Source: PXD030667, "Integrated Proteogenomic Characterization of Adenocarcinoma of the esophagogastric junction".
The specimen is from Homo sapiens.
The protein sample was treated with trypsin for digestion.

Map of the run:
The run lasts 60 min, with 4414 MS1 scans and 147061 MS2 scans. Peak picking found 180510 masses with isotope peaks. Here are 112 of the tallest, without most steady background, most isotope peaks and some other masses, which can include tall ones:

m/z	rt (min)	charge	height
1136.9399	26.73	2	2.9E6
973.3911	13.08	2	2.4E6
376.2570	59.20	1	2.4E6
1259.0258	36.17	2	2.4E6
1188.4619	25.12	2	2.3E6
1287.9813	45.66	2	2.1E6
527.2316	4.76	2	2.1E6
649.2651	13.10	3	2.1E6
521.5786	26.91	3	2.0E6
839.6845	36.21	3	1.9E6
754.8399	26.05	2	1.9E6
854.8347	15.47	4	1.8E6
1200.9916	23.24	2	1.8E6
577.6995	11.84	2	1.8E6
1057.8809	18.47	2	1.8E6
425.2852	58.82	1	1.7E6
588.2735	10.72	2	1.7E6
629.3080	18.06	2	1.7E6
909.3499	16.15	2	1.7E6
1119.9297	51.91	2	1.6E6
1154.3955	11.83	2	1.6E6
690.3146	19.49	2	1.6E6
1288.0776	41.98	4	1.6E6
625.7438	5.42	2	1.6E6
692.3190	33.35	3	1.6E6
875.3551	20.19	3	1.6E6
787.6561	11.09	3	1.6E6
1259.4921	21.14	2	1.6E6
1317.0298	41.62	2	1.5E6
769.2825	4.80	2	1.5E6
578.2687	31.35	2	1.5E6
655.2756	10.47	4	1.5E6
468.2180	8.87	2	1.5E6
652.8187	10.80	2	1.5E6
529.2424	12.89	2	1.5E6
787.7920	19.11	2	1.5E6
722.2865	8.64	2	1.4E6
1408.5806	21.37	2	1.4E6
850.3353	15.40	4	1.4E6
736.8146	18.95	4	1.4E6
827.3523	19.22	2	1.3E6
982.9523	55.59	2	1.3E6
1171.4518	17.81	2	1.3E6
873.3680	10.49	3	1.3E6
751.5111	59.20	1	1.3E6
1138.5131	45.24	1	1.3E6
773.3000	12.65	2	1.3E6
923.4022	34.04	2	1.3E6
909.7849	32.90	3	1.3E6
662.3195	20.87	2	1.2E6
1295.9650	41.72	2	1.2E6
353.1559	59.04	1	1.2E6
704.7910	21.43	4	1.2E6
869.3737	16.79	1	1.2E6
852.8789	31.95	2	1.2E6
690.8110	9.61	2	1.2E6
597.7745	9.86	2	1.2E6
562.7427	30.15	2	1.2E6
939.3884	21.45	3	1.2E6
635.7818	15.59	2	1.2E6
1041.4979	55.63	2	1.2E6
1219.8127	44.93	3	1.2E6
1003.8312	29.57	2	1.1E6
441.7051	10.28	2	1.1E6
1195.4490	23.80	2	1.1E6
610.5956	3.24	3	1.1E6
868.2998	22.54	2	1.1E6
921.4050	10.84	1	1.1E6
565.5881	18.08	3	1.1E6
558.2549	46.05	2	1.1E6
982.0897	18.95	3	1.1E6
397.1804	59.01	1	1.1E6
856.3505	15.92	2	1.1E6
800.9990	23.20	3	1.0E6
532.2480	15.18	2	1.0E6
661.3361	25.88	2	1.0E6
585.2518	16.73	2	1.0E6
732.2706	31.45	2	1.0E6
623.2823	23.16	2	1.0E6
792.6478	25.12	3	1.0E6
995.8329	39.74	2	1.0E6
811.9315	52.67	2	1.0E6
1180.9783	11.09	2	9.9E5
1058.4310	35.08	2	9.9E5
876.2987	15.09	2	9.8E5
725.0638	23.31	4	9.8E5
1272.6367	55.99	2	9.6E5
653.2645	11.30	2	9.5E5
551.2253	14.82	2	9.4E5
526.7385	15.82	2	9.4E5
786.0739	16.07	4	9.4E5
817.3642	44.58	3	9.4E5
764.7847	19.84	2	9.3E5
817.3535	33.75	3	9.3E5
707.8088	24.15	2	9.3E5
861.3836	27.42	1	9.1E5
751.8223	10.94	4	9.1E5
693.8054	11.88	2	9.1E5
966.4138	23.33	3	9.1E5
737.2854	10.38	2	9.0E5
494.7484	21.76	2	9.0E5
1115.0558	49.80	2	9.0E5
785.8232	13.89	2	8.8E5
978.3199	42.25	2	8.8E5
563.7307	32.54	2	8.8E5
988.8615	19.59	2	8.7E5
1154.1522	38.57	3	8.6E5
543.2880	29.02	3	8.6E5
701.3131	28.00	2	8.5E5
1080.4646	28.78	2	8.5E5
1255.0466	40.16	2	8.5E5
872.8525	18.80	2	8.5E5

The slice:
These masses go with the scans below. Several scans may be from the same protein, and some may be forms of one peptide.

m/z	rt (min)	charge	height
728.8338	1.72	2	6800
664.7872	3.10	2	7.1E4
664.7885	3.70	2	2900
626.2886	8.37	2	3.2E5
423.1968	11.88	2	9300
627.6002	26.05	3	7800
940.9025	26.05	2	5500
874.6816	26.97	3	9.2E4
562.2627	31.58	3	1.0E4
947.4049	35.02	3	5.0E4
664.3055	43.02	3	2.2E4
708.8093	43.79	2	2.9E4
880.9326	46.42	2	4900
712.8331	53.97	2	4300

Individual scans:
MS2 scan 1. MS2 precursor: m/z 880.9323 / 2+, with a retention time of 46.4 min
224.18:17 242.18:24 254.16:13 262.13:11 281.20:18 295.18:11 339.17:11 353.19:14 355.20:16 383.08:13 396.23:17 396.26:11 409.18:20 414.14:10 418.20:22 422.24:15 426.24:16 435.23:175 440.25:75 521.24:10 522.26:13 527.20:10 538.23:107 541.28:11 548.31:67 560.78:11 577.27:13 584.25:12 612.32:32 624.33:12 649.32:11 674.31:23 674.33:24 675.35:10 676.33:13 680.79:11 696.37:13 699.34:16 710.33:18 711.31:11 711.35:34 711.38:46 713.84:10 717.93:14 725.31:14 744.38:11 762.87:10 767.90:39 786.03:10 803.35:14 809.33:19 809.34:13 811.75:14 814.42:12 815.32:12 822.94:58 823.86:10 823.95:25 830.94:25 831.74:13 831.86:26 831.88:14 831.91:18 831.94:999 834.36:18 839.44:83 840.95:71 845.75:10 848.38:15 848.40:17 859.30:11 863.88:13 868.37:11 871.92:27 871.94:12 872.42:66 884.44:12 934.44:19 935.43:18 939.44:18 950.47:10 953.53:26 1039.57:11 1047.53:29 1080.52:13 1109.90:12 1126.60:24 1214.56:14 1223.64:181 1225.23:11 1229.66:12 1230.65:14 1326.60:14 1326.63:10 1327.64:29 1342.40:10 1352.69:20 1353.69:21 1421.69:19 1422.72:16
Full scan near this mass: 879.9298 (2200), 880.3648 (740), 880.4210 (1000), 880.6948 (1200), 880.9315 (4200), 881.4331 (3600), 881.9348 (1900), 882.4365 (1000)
Fragment assignments: y3+ +PYR (435.23) | y4+ +L (548.31) | y5+ +Y (711.38) | y6+ +Q (839.44) | y8+ +SL (1039.57) | y9+ +S (1126.60) | y10+ +P (1223.64) | y10++ (612.32) | y11+ +E (1352.69) | b2+ +KL (242.18) | b3+ +S[+79.9663] (409.18) | b4+ +E (538.23) | b7+ +PSS (809.34) | b11+ (1326.63) | y3-NH3+ (418.20) | y12-H3PO4+ (1421.69) | y12-H3PO4++ (711.35) | y13-H3PO4++ (767.90) | b4-H3PO4+ (440.25) | b6-H3PO4+ (624.33) | prec-H3PO4++ (831.94) | prec-H2O++ (871.92) | prec-NH3++ (872.42) | PSSLQY internal (676.33) | y11+ isotope (1353.69)
Candidate peptides:
* KLS[+79.9663]EPSSLQYLPYR [near certain, 99%]
From: 3-hydroxy-3-methylglutaryl-coenzyme A reductase (HMGCR, P04035)

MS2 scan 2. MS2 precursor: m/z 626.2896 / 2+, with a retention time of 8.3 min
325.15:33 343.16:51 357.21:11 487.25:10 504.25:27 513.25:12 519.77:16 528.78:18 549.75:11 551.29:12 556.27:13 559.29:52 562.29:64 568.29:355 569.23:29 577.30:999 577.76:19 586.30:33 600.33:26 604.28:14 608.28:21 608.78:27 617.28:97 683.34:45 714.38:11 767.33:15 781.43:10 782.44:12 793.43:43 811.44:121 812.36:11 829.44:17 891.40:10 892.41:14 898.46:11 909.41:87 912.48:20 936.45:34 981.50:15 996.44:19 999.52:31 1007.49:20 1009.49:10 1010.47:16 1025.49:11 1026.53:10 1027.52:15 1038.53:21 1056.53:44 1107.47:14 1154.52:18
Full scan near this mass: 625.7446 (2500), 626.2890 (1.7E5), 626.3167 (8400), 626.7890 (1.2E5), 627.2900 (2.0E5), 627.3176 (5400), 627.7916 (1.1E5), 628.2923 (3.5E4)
Fragment assignments: y5+ (569.23) | y7+ +SR (812.36) | y8+ +P (909.41) | y9+ +T (1010.47) | y11+ +GS (1154.52) | y11++ (577.76) | b4+ (343.16) | b7+ +PSR (683.34) | y7-H3PO4+ (714.38) | y8-H3PO4+ (811.44) | y8-H2O+ (891.40) | y8-NH3+ (892.41) | y9-H3PO4+ (912.48) | y10-H3PO4+ (999.52) | y11-H3PO4+ (1056.53) | y11-H3PO4++ (528.78) | b4-H2O+ (325.15) | b10-H3PO4+ (936.45) | b11-H3PO4+ (1007.49) | b11-H3PO4++ (504.25) | prec-H3PO4++ (577.30) | prec-H2O++ (617.28)
Candidate peptides:
* PGSTPSRPSS[+79.9663]AK [toss-up, 55%]
* PGSTPSRPS[+79.9663]SAK [toss-up, 45%]
Positional isomers that this scan does not fully resolve.
From: Microtubule-associated protein RP/EB family member 2 (MAPRE2, Q15555)

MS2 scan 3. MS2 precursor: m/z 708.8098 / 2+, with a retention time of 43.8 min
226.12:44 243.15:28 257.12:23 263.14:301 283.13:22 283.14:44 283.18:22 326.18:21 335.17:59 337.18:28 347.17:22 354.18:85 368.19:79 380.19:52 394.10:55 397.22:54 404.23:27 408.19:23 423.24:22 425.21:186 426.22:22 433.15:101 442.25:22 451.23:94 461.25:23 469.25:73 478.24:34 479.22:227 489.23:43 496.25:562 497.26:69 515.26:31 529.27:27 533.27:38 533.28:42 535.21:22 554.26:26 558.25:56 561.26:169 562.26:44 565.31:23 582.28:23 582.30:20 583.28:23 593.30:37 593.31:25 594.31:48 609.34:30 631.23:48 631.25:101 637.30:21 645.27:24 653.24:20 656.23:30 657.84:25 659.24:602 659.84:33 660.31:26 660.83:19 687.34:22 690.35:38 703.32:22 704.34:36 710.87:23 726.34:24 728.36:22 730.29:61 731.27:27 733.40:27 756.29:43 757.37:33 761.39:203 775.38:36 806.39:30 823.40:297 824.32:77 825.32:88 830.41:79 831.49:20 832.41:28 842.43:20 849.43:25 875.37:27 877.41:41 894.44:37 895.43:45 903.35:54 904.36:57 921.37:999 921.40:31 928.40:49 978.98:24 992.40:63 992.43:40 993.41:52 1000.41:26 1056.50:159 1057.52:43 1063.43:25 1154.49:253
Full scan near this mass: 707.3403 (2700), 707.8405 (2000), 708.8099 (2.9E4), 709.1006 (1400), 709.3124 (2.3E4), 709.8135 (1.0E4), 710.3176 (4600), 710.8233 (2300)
Fragment assignments: y2+ +PF (263.14) | y4+ +PE (489.23) | y5+ +S[+79.9663] (656.23) | y7+ +PA (824.32) | y8+ +P (921.37) | y9+ +A (992.40) | y10+ +A (1063.43) | b3+ +GPQ (283.14) | b4+ +A (354.18) | b5+ +A (425.21) | b6+ +A (496.25) | b7+ +P (593.30) | b8+ +P (690.35) | b9+ +A (761.39) | b10+ +S[+79.9663] (928.40) | b12+ +PE (1154.49) | y5-H3PO4+ (558.25) | y7-H3PO4+ (726.34) | y8-H3PO4+ (823.40) | y8-H2O+ (903.35) | y9-H3PO4+ (894.44) | b5-NH3+ (408.19) | b6-H2O+ (478.24) | b6-NH3+ (479.22) | b10-H3PO4+ (830.41) | b12-H3PO4+ (1056.50) | a5+ (397.22) | a9+ (733.40) | prec-H3PO4++ (659.84) | PQAA internal (368.19) | PPAS[+79.9663] internal (433.15) | PPAS[+79.9663]PE internal (659.24) | y8-H2O+ isotope (904.36)
Candidate peptides:
* GPQAAAPPAS[+79.9663]PEPF [near certain, 99%]
From: Trafficking protein particle complex subunit 12 (TRAPPC12, Q8WVT3)

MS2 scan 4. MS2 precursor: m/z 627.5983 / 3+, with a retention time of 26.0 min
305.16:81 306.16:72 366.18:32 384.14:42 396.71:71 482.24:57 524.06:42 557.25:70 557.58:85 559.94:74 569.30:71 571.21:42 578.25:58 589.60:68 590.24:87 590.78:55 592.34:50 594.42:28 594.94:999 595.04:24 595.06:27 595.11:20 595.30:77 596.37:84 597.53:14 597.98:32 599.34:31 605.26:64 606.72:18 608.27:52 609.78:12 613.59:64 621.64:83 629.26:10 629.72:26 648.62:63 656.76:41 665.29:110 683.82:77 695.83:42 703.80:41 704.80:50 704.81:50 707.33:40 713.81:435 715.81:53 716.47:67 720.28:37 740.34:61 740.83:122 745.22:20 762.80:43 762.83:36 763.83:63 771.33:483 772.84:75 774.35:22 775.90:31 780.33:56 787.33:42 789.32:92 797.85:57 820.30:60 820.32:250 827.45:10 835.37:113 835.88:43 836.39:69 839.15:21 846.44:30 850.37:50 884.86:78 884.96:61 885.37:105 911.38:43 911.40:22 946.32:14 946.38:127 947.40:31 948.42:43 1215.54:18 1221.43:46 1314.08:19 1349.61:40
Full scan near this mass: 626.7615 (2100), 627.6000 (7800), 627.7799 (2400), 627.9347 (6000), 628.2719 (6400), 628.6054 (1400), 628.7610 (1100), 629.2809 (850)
Fragment assignments: y4+ (605.26) | y5+ +D (720.28) | y7+ +PE (946.38) | y10++ +AS[+79.9663]K (656.76) | y12++ +PD (762.80) | y13++ +D (820.32) | b5+ (569.30) | b13++ (789.32) | y11-H3PO4++ (665.29) | y12-H3PO4++ (713.81) | y13-H3PO4++ (771.33) | y14-H3PO4++ (835.37) | b13-H3PO4++ (740.34) | b13-H2O++ (780.33) | prec-H3PO4+++ (594.94)
Candidate peptides:
* IKDPDAS[+79.9663]KPEDWDER [near certain, 99%]
From: Calreticulin (CALR, P27797)

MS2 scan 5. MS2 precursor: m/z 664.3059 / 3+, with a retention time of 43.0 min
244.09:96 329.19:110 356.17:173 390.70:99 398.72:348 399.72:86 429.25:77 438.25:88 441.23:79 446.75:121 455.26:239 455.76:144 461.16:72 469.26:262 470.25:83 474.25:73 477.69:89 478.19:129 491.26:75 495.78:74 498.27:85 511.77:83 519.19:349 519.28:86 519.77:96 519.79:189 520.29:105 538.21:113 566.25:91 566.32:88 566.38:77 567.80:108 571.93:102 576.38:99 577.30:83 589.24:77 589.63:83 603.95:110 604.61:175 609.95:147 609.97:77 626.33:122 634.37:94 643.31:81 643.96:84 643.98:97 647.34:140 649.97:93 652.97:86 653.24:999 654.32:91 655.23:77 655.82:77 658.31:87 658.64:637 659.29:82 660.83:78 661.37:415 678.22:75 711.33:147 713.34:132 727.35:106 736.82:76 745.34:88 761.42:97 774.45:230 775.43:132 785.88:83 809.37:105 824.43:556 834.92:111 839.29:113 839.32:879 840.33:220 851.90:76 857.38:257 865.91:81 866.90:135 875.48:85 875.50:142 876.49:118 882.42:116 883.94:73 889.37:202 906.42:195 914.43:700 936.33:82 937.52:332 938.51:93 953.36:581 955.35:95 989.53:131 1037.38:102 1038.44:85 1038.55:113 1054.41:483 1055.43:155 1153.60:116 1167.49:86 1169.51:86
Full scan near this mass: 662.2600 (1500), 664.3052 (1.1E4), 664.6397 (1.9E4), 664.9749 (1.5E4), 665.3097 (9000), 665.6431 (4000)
Fragment assignments: y9+ (1054.41) | y10+ +L (1167.49) | y15++ (914.43) | y15+++ (609.95) | b6+ (824.43) | b7+ +L (937.52) | b7++ (469.26) | y9-NH3+ (1037.38) | y9-NH3++ (519.19) | prec-H2O+++ (658.31) | prec-NH3+++ (658.64)
Candidate peptides:
* YYQQLKLEGPGEQET[+79.9663]K [toss-up, 60%]
* anything else [toss-up, 40%]
From: Equilibrative nucleoside transporter 1 (SLC29A1, Q99808), if the peptide is right

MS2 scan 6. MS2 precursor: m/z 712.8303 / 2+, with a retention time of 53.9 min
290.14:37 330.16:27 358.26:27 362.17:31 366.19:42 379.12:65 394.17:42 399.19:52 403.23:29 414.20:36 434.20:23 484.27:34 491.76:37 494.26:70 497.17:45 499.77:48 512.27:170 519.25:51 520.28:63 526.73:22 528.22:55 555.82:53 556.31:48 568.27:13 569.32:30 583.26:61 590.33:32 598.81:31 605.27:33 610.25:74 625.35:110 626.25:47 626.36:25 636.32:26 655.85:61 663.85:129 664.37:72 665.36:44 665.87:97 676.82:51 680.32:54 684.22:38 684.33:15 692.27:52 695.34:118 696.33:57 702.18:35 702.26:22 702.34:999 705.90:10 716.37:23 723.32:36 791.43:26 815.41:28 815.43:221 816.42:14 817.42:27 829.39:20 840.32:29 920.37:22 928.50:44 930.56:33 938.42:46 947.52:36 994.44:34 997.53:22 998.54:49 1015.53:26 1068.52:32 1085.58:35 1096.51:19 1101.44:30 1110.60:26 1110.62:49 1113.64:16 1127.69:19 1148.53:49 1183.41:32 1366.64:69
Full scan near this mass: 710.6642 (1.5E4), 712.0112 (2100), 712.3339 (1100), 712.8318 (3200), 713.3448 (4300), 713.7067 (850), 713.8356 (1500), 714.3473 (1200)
Fragment assignments: y2+ +DR (290.14) | y3+ +I (403.23) | y6+ +PSD (702.34) | y7+ +L (815.43) | y8+ +L (928.50) | b3+ +SEI (330.16) | b4+ +S[+79.9663] (497.17) | b5+ +L (610.25) | b6+ +L (723.32) | y6-H2O+ (684.33) | y9-H3PO4+ (997.53) | y10-H3PO4+ (1110.62) | y10-H3PO4++ (555.82) | b4-H3PO4+ (399.19) | b5-H3PO4+ (512.27) | b6-H3PO4+ (625.35) | prec-H3PO4++ (663.85) | IS[+79.9663]L internal (394.17)
Candidate peptides:
* SEIS[+79.9663]LLPSDIDR [very likely, 95%]
* S[+79.9663]EISLLPSDIDR [long shot, 5%]
Positional isomers that this scan does not fully resolve.
From: Glycerol-3-phosphate dehydrogenase, mitochondrial (GPD2, P43304)

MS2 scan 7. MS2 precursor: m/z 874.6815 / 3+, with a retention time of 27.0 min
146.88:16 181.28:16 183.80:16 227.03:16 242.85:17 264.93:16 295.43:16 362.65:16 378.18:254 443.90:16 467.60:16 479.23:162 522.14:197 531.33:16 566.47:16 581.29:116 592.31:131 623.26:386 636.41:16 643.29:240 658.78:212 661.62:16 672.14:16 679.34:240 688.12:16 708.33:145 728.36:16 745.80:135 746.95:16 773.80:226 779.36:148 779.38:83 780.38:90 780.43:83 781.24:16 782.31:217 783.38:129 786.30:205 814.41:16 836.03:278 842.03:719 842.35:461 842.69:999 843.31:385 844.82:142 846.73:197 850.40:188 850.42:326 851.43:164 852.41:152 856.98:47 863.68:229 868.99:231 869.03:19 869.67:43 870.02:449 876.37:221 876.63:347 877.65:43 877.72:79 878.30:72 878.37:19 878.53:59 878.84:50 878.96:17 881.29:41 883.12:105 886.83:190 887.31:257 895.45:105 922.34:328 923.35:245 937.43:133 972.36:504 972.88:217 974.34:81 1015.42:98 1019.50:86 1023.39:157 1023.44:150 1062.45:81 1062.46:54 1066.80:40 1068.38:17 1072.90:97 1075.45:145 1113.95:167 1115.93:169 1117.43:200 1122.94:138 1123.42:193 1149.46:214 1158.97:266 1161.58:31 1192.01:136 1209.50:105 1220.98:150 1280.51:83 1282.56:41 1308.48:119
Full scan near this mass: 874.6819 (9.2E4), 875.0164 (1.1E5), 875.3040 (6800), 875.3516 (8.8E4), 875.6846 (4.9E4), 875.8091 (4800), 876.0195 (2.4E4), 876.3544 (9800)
Fragment assignments: none made
Candidate peptides: no reliable match

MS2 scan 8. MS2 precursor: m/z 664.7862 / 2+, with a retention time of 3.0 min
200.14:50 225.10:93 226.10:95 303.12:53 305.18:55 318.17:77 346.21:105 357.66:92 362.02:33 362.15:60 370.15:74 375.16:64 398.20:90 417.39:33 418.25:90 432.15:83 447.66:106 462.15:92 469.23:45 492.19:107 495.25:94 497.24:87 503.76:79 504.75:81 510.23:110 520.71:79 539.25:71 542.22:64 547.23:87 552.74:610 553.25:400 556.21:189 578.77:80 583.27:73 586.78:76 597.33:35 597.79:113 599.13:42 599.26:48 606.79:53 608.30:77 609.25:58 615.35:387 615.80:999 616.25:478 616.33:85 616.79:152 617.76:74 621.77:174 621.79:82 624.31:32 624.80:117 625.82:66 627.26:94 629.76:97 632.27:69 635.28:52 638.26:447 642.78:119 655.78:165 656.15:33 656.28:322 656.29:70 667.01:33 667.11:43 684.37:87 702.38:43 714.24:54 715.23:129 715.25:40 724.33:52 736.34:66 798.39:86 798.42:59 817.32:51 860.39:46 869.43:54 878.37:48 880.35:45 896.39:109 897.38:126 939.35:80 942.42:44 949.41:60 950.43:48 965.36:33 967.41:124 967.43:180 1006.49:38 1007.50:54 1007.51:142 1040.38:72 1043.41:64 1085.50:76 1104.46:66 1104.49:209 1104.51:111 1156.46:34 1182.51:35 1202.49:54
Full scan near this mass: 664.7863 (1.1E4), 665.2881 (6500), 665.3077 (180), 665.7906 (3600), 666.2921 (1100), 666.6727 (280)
Fragment assignments: y4+ (346.21) | y7+ +PTA (615.35) | y9+ +NS[+79.9663] (896.39) | y10+ +A (967.43) | y11+ +H (1104.49) | y11++ (552.74) | b2+ +SH (225.10) | b3+ +H (362.15) | b5+ +AN (547.23) | b6+ +S[+79.9663] (714.24) | b9++ +PTA (492.19) | b10+ +G (1040.38) | b10++ (520.71) | b11++ +A (556.21) | y7-H2O+ (597.33) | y8-H3PO4+ (684.37) | y9-H3PO4+ (798.42) | y9-H2O+ (878.37) | y10-H3PO4+ (869.43) | y10-H2O+ (949.41) | y11-H3PO4+ (1006.49) | y11-H3PO4++ (503.76) | b6-H3PO4+ (616.25) | b8-H2O++ (447.66) | b9-H2O+ (965.36) | b10-H3PO4+ (942.42) | prec-H3PO4++ (615.80) | prec-H2O++ (655.78) | prec-NH3++ (656.28) | PTAGA internal (398.20)
Candidate peptides:
* SHHANS[+79.9663]PTAGAAK [near certain, 99%]
From: Microtubule-associated protein RP/EB family member 2 (MAPRE2, Q15555)

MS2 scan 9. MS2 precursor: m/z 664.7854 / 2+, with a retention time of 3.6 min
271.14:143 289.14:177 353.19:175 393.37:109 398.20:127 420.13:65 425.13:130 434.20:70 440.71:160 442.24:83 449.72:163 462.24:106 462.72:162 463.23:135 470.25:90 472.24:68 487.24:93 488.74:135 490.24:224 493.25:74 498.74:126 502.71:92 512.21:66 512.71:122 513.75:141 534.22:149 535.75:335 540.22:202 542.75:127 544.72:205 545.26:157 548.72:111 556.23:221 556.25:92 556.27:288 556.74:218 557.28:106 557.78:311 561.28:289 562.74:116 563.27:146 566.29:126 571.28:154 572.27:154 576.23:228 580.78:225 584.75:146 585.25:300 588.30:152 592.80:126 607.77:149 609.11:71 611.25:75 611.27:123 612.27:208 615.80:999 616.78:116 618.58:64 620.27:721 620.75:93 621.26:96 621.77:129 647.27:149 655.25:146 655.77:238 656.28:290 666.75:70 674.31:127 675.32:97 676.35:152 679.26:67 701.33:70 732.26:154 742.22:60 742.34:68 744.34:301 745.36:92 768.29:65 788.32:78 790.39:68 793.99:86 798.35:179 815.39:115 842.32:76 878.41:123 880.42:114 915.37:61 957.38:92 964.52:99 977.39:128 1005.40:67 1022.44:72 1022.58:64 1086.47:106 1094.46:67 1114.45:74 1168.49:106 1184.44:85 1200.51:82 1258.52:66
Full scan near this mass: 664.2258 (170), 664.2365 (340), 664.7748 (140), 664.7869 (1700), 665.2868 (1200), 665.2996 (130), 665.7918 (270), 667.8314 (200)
Fragment assignments: y6+ (487.24) | y8+ +NS[+79.9663] (768.29) | b3+ +KSH (353.19) | b5+ +HA (561.28) | b6+ +N (675.32) | b7+ +S[+79.9663] (842.32) | b10++ +PTA (556.25) | b11+ +G (1168.49) | b11++ (584.75) | b12++ +A (620.27) | y7-H3PO4+ (556.27) | y10-H3PO4+ (878.41) | y11-NH3++ (548.72) | b4-H2O+ (472.24) | b7-H3PO4+ (744.34) | b9-H2O+ (1022.44) | b9-NH3++ (512.21) | b10-NH3+ (1094.46) | b11-H3PO4++ (535.75) | b11-NH3++ (576.23) | b12-H3PO4++ (571.28) | b12-H2O++ (611.27) | prec-H3PO4++ (615.80) | prec-H2O++ (655.77) | prec-NH3++ (656.28)
Candidate peptides:
* KSHHANS[+79.9663]PTAGAA [near certain, 98%]
From: Microtubule-associated protein RP/EB family member 2 (MAPRE2, Q15555)

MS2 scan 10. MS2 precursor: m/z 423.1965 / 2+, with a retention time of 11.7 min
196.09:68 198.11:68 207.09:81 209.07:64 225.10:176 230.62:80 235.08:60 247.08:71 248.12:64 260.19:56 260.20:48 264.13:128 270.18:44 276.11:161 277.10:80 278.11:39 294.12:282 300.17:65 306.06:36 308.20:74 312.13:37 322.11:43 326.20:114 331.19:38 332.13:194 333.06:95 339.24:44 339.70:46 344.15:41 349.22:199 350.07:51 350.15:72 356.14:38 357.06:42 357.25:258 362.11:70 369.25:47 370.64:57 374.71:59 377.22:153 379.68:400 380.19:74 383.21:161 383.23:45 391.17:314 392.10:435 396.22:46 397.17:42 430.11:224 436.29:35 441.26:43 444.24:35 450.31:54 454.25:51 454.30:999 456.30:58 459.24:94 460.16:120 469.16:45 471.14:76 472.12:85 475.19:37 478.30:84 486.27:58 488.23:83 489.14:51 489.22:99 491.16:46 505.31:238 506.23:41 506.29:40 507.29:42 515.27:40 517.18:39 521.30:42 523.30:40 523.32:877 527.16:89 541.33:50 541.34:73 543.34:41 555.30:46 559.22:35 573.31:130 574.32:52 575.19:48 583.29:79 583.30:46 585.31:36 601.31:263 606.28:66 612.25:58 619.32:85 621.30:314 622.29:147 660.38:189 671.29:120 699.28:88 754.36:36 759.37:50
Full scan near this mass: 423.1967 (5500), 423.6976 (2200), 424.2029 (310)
Fragment assignments: y2+ +LK (260.19) | y3+ +P (357.25) | y4+ +P (454.30) | y5+ +S[+79.9663] (621.30) | y6++ +H (379.68) | b2+ +SH (225.10) | b3+ +S[+79.9663] (392.10) | b4+ +P (489.14) | b6+ +PL (699.28) | b6++ (350.15) | y4-H2O+ (436.29) | y5-H3PO4+ (523.32) | y6-H3PO4+ (660.38) | b2-H2O+ (207.09) | b3-H3PO4+ (294.12) | b4-H3PO4+ (391.17) | b4-H2O+ (471.14) | b4-H3PO4++ (196.09) | b5-H3PO4+ (488.23) | b6-H3PO4+ (601.31) | a6+ (671.29) | PPL internal (308.20) | S[+79.9663]PP internal (362.11) | S[+79.9663]PPL internal (475.19)
Candidate peptides:
* SHS[+79.9663]PPLK [very likely, 95%]
From: Exopolyphosphatase PRUNE1 (PRUNE1, Q86TP1)

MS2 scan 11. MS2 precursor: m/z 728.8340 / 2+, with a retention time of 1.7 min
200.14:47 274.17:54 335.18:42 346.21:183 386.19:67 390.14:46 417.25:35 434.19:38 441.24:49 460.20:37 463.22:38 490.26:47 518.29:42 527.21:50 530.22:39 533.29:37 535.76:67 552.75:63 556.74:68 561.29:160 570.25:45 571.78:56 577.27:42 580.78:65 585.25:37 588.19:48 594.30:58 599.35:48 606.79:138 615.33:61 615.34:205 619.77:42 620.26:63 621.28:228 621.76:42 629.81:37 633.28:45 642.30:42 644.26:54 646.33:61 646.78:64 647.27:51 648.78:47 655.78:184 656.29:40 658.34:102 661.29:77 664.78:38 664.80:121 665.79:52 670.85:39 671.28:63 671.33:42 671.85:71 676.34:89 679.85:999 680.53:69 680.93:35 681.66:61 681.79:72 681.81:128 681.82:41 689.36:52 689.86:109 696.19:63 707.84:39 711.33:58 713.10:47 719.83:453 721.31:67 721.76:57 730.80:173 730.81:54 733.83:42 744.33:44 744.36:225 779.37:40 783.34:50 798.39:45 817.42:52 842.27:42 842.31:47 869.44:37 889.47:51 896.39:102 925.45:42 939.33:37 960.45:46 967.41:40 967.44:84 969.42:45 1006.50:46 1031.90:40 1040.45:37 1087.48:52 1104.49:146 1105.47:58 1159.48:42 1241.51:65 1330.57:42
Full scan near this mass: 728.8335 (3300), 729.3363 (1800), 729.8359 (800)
Compared with scan 8, the neutral mass is about 128.10 Da heavier. The peaks in common include that scan's y4+, y7+, y9+, y10+, y11+ and y11++. Shifted by that mass, divided by the ion's charge: that scan's b3+ to 490.26 (b4+ here), b11++ to 620.26 (b12++ here).
Fragment assignments: y4+ (346.21) | y5+ +A (417.25) | y6+ +T (518.29) | y7+ +P (615.34) | y9+ +NS[+79.9663] (896.39) | y10+ +A (967.44) | y11+ +H (1104.49) | y11++ (552.75) | y12++ +H (621.28) | y13++ +S (664.78) | b4+ (490.26) | b5+ +A (561.29) | b9+ (1040.45) | b12++ +AGA (620.26) | b13++ +A (655.78) | y2-H2O+ (200.14) | y10-H3PO4+ (869.44) | y11-H3PO4+ (1006.50) | y11-NH3+ (1087.48) | y13-NH3++ (656.29) | b3-H2O+ (335.18) | b7-H3PO4+ (744.36) | b11-H3PO4++ (535.76) | b13-H3PO4++ (606.79) | b13-H2O++ (646.78) | b13-NH3++ (647.27) | prec-H3PO4++ (679.85) | prec-H2O++ (719.83) | HHAN internal (460.20)
Candidate peptides:
* KSHHANS[+79.9663]PTAGAAK [near certain, 99%]
From: Microtubule-associated protein RP/EB family member 2 (MAPRE2, Q15555)

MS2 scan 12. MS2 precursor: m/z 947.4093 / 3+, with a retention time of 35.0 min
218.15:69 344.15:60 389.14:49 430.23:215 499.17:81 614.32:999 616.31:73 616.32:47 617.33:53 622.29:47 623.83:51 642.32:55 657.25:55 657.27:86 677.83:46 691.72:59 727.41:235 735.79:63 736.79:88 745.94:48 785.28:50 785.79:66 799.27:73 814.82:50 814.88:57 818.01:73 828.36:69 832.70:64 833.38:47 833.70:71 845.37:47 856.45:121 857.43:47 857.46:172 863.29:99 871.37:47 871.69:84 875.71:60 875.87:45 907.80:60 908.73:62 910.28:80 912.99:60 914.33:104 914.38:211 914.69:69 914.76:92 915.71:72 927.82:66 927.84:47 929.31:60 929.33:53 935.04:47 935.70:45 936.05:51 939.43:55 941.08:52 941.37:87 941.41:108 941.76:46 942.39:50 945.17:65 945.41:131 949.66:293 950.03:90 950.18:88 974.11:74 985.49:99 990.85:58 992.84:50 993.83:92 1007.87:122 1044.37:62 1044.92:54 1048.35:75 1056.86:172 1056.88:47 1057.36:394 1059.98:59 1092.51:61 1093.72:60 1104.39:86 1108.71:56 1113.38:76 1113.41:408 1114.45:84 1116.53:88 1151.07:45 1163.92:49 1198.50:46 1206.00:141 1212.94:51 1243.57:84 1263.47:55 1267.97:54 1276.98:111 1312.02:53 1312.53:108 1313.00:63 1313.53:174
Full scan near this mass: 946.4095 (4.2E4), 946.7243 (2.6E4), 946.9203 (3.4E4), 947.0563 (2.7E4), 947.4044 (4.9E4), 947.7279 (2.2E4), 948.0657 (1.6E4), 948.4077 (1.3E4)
Fragment assignments: y2+ +AK (218.15) | y4+ +PD (430.23) | y11++ (623.83) | y18++ (1092.51) | y22+++ (871.37) | b6+ (657.27) | b20++ (1206.00) | b22++ +PD (1312.02) | prec-H3PO4+++ (914.76) | prec-H2O+++ (941.41) | b22++ isotope (1312.53)
Candidate peptides:
* IDDPTDS[+79.9663]KPEDWDKPEHIPDPDAK [toss-up, 50%]
* IDDPT[+79.9663]DSKPEDWDKPEHIPDPDAK [long shot, 10%]
* anything else [toss-up, 40%]
Positional isomers that this scan does not fully resolve.
From: Calreticulin (CALR, P27797), if the peptide is right

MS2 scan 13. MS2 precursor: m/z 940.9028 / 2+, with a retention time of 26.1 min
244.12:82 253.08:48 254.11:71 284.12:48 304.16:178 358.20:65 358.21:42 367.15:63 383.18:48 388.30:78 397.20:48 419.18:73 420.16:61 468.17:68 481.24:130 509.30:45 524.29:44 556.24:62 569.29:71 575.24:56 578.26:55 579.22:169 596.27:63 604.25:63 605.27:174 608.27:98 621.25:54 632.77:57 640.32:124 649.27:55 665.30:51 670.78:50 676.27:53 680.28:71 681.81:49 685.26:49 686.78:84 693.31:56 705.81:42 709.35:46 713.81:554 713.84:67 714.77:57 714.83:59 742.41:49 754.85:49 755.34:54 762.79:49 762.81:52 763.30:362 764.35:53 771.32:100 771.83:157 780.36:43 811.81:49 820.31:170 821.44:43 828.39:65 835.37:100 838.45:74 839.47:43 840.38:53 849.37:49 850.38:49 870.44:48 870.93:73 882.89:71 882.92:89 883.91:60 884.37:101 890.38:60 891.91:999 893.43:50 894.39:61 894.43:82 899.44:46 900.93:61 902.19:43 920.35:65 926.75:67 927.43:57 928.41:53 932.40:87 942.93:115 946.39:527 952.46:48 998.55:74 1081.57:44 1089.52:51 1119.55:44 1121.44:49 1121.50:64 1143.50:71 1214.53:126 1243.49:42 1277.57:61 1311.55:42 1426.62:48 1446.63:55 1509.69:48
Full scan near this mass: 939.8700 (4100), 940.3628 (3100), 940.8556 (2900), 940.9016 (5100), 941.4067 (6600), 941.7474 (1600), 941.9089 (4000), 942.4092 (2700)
The same neutral mass as scan 4, in a different charge state and at about the same time. The peaks in common include scan 4's b5+, y4+, y7+, y12++ and y13++.
Fragment assignments: y2+ +ER (304.16) | y4+ +WD (605.27) | y7+ +PED (946.39) | y9++ +S[+79.9663]K (621.25) | y12++ +PDA (762.81) | y13++ +D (820.31) | y14++ +K (884.37) | b5+ (569.29) | b6+ +A (640.32) | y10-H3PO4+ (1214.53) | y12-H3PO4+ (1426.62) | y12-H3PO4++ (713.81) | y13-H3PO4++ (771.32) | y13-NH3++ (811.81) | y14-H3PO4++ (835.37) | b7-H3PO4+ (709.35) | b10-H2O+ (1143.50) | prec-H3PO4++ (891.91) | prec-NH3++ (932.40) | PDAS[+79.9663]K internal (579.22) | PDAS[+79.9663]KP internal (676.27) | y13-H3PO4++ isotope (771.83)
Candidate peptides:
* IKDPDAS[+79.9663]KPEDWDER [near certain, 99%]
From: Calreticulin (CALR, P27797)

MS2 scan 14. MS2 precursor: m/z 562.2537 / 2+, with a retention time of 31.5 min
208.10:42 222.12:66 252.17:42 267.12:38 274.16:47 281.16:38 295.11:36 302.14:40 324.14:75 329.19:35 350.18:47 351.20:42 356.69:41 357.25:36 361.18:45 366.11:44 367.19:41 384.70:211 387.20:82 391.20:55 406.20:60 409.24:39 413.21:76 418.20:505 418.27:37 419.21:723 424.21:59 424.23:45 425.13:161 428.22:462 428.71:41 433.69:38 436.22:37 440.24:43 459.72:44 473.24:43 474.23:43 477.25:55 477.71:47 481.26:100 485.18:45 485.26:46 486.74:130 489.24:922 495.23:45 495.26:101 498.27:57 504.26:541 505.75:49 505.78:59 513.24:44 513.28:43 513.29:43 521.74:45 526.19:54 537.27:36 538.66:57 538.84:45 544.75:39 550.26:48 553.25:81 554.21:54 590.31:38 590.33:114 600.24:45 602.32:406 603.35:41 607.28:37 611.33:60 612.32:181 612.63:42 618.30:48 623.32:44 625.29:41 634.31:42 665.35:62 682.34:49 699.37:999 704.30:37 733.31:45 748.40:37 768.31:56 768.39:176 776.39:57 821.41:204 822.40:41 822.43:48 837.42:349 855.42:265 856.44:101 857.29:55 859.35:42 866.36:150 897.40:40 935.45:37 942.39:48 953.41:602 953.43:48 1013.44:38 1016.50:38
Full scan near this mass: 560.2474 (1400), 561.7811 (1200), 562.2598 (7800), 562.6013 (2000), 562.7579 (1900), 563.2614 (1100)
Fragment assignments: y3+ +EGR (361.18) | y4+ +G (418.20) | y5+ +A (489.24) | y6+ +L (602.32) | y7+ +P (699.37) | y8+ +S[+79.9663] (866.36) | y8++ (433.69) | y9+ +S (953.41) | y7-NH3+ (682.34) | y8-H3PO4+ (768.39) | y8-H3PO4++ (384.70) | y9-H3PO4+ (855.42) | y9-H3PO4++ (428.22) | b8-H3PO4+ (665.35) | prec-H3PO4++ (513.28) | prec-H2O++ (553.25)
Candidate peptides:
* GLSS[+79.9663]PLAGEGR [near certain, 99%]
From: Solute carrier family 45 member 4 (SLC45A4, Q5BKX6)

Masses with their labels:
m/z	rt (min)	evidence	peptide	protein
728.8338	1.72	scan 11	KSHHANS[+79.9663]PTAGAAK	MAPRE2
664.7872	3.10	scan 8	SHHANS[+79.9663]PTAGAAK	MAPRE2
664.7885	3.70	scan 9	KSHHANS[+79.9663]PTAGAA	MAPRE2
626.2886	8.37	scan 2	PGSTPSRPSS[+79.9663]AK (site uncertain)	MAPRE2
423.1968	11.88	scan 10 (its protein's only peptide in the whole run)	SHS[+79.9663]PPLK	PRUNE1 (rests on one peptide)
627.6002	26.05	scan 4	IKDPDAS[+79.9663]KPEDWDER	CALR
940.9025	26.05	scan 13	IKDPDAS[+79.9663]KPEDWDER	CALR
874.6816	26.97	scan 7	unassigned	-
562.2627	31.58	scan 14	GLSS[+79.9663]PLAGEGR	SLC45A4
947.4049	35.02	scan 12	IDDPTDS[+79.9663]KPEDWDKPEHIPDPDAK (uncertain)	CALR, if the peptide is right
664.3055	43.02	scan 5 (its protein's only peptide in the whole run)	YYQQLKLEGPGEQET[+79.9663]K (uncertain)	SLC29A1, if the peptide is right (rests on one peptide)
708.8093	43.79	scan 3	GPQAAAPPAS[+79.9663]PEPF	TRAPPC12
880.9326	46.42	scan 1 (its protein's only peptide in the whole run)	KLS[+79.9663]EPSSLQYLPYR	HMGCR (rests on one peptide)
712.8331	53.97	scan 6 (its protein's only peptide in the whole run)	SEIS[+79.9663]LLPSDIDR (site uncertain)	GPD2 (rests on one peptide)

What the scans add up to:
- Scans 2, 8, 9 and 11: 4 peptides of Microtubule-associated protein RP/EB family member 2 (MAPRE2, Q15555). These scans cover residues 194-207 and 214-225 of its 327 residues.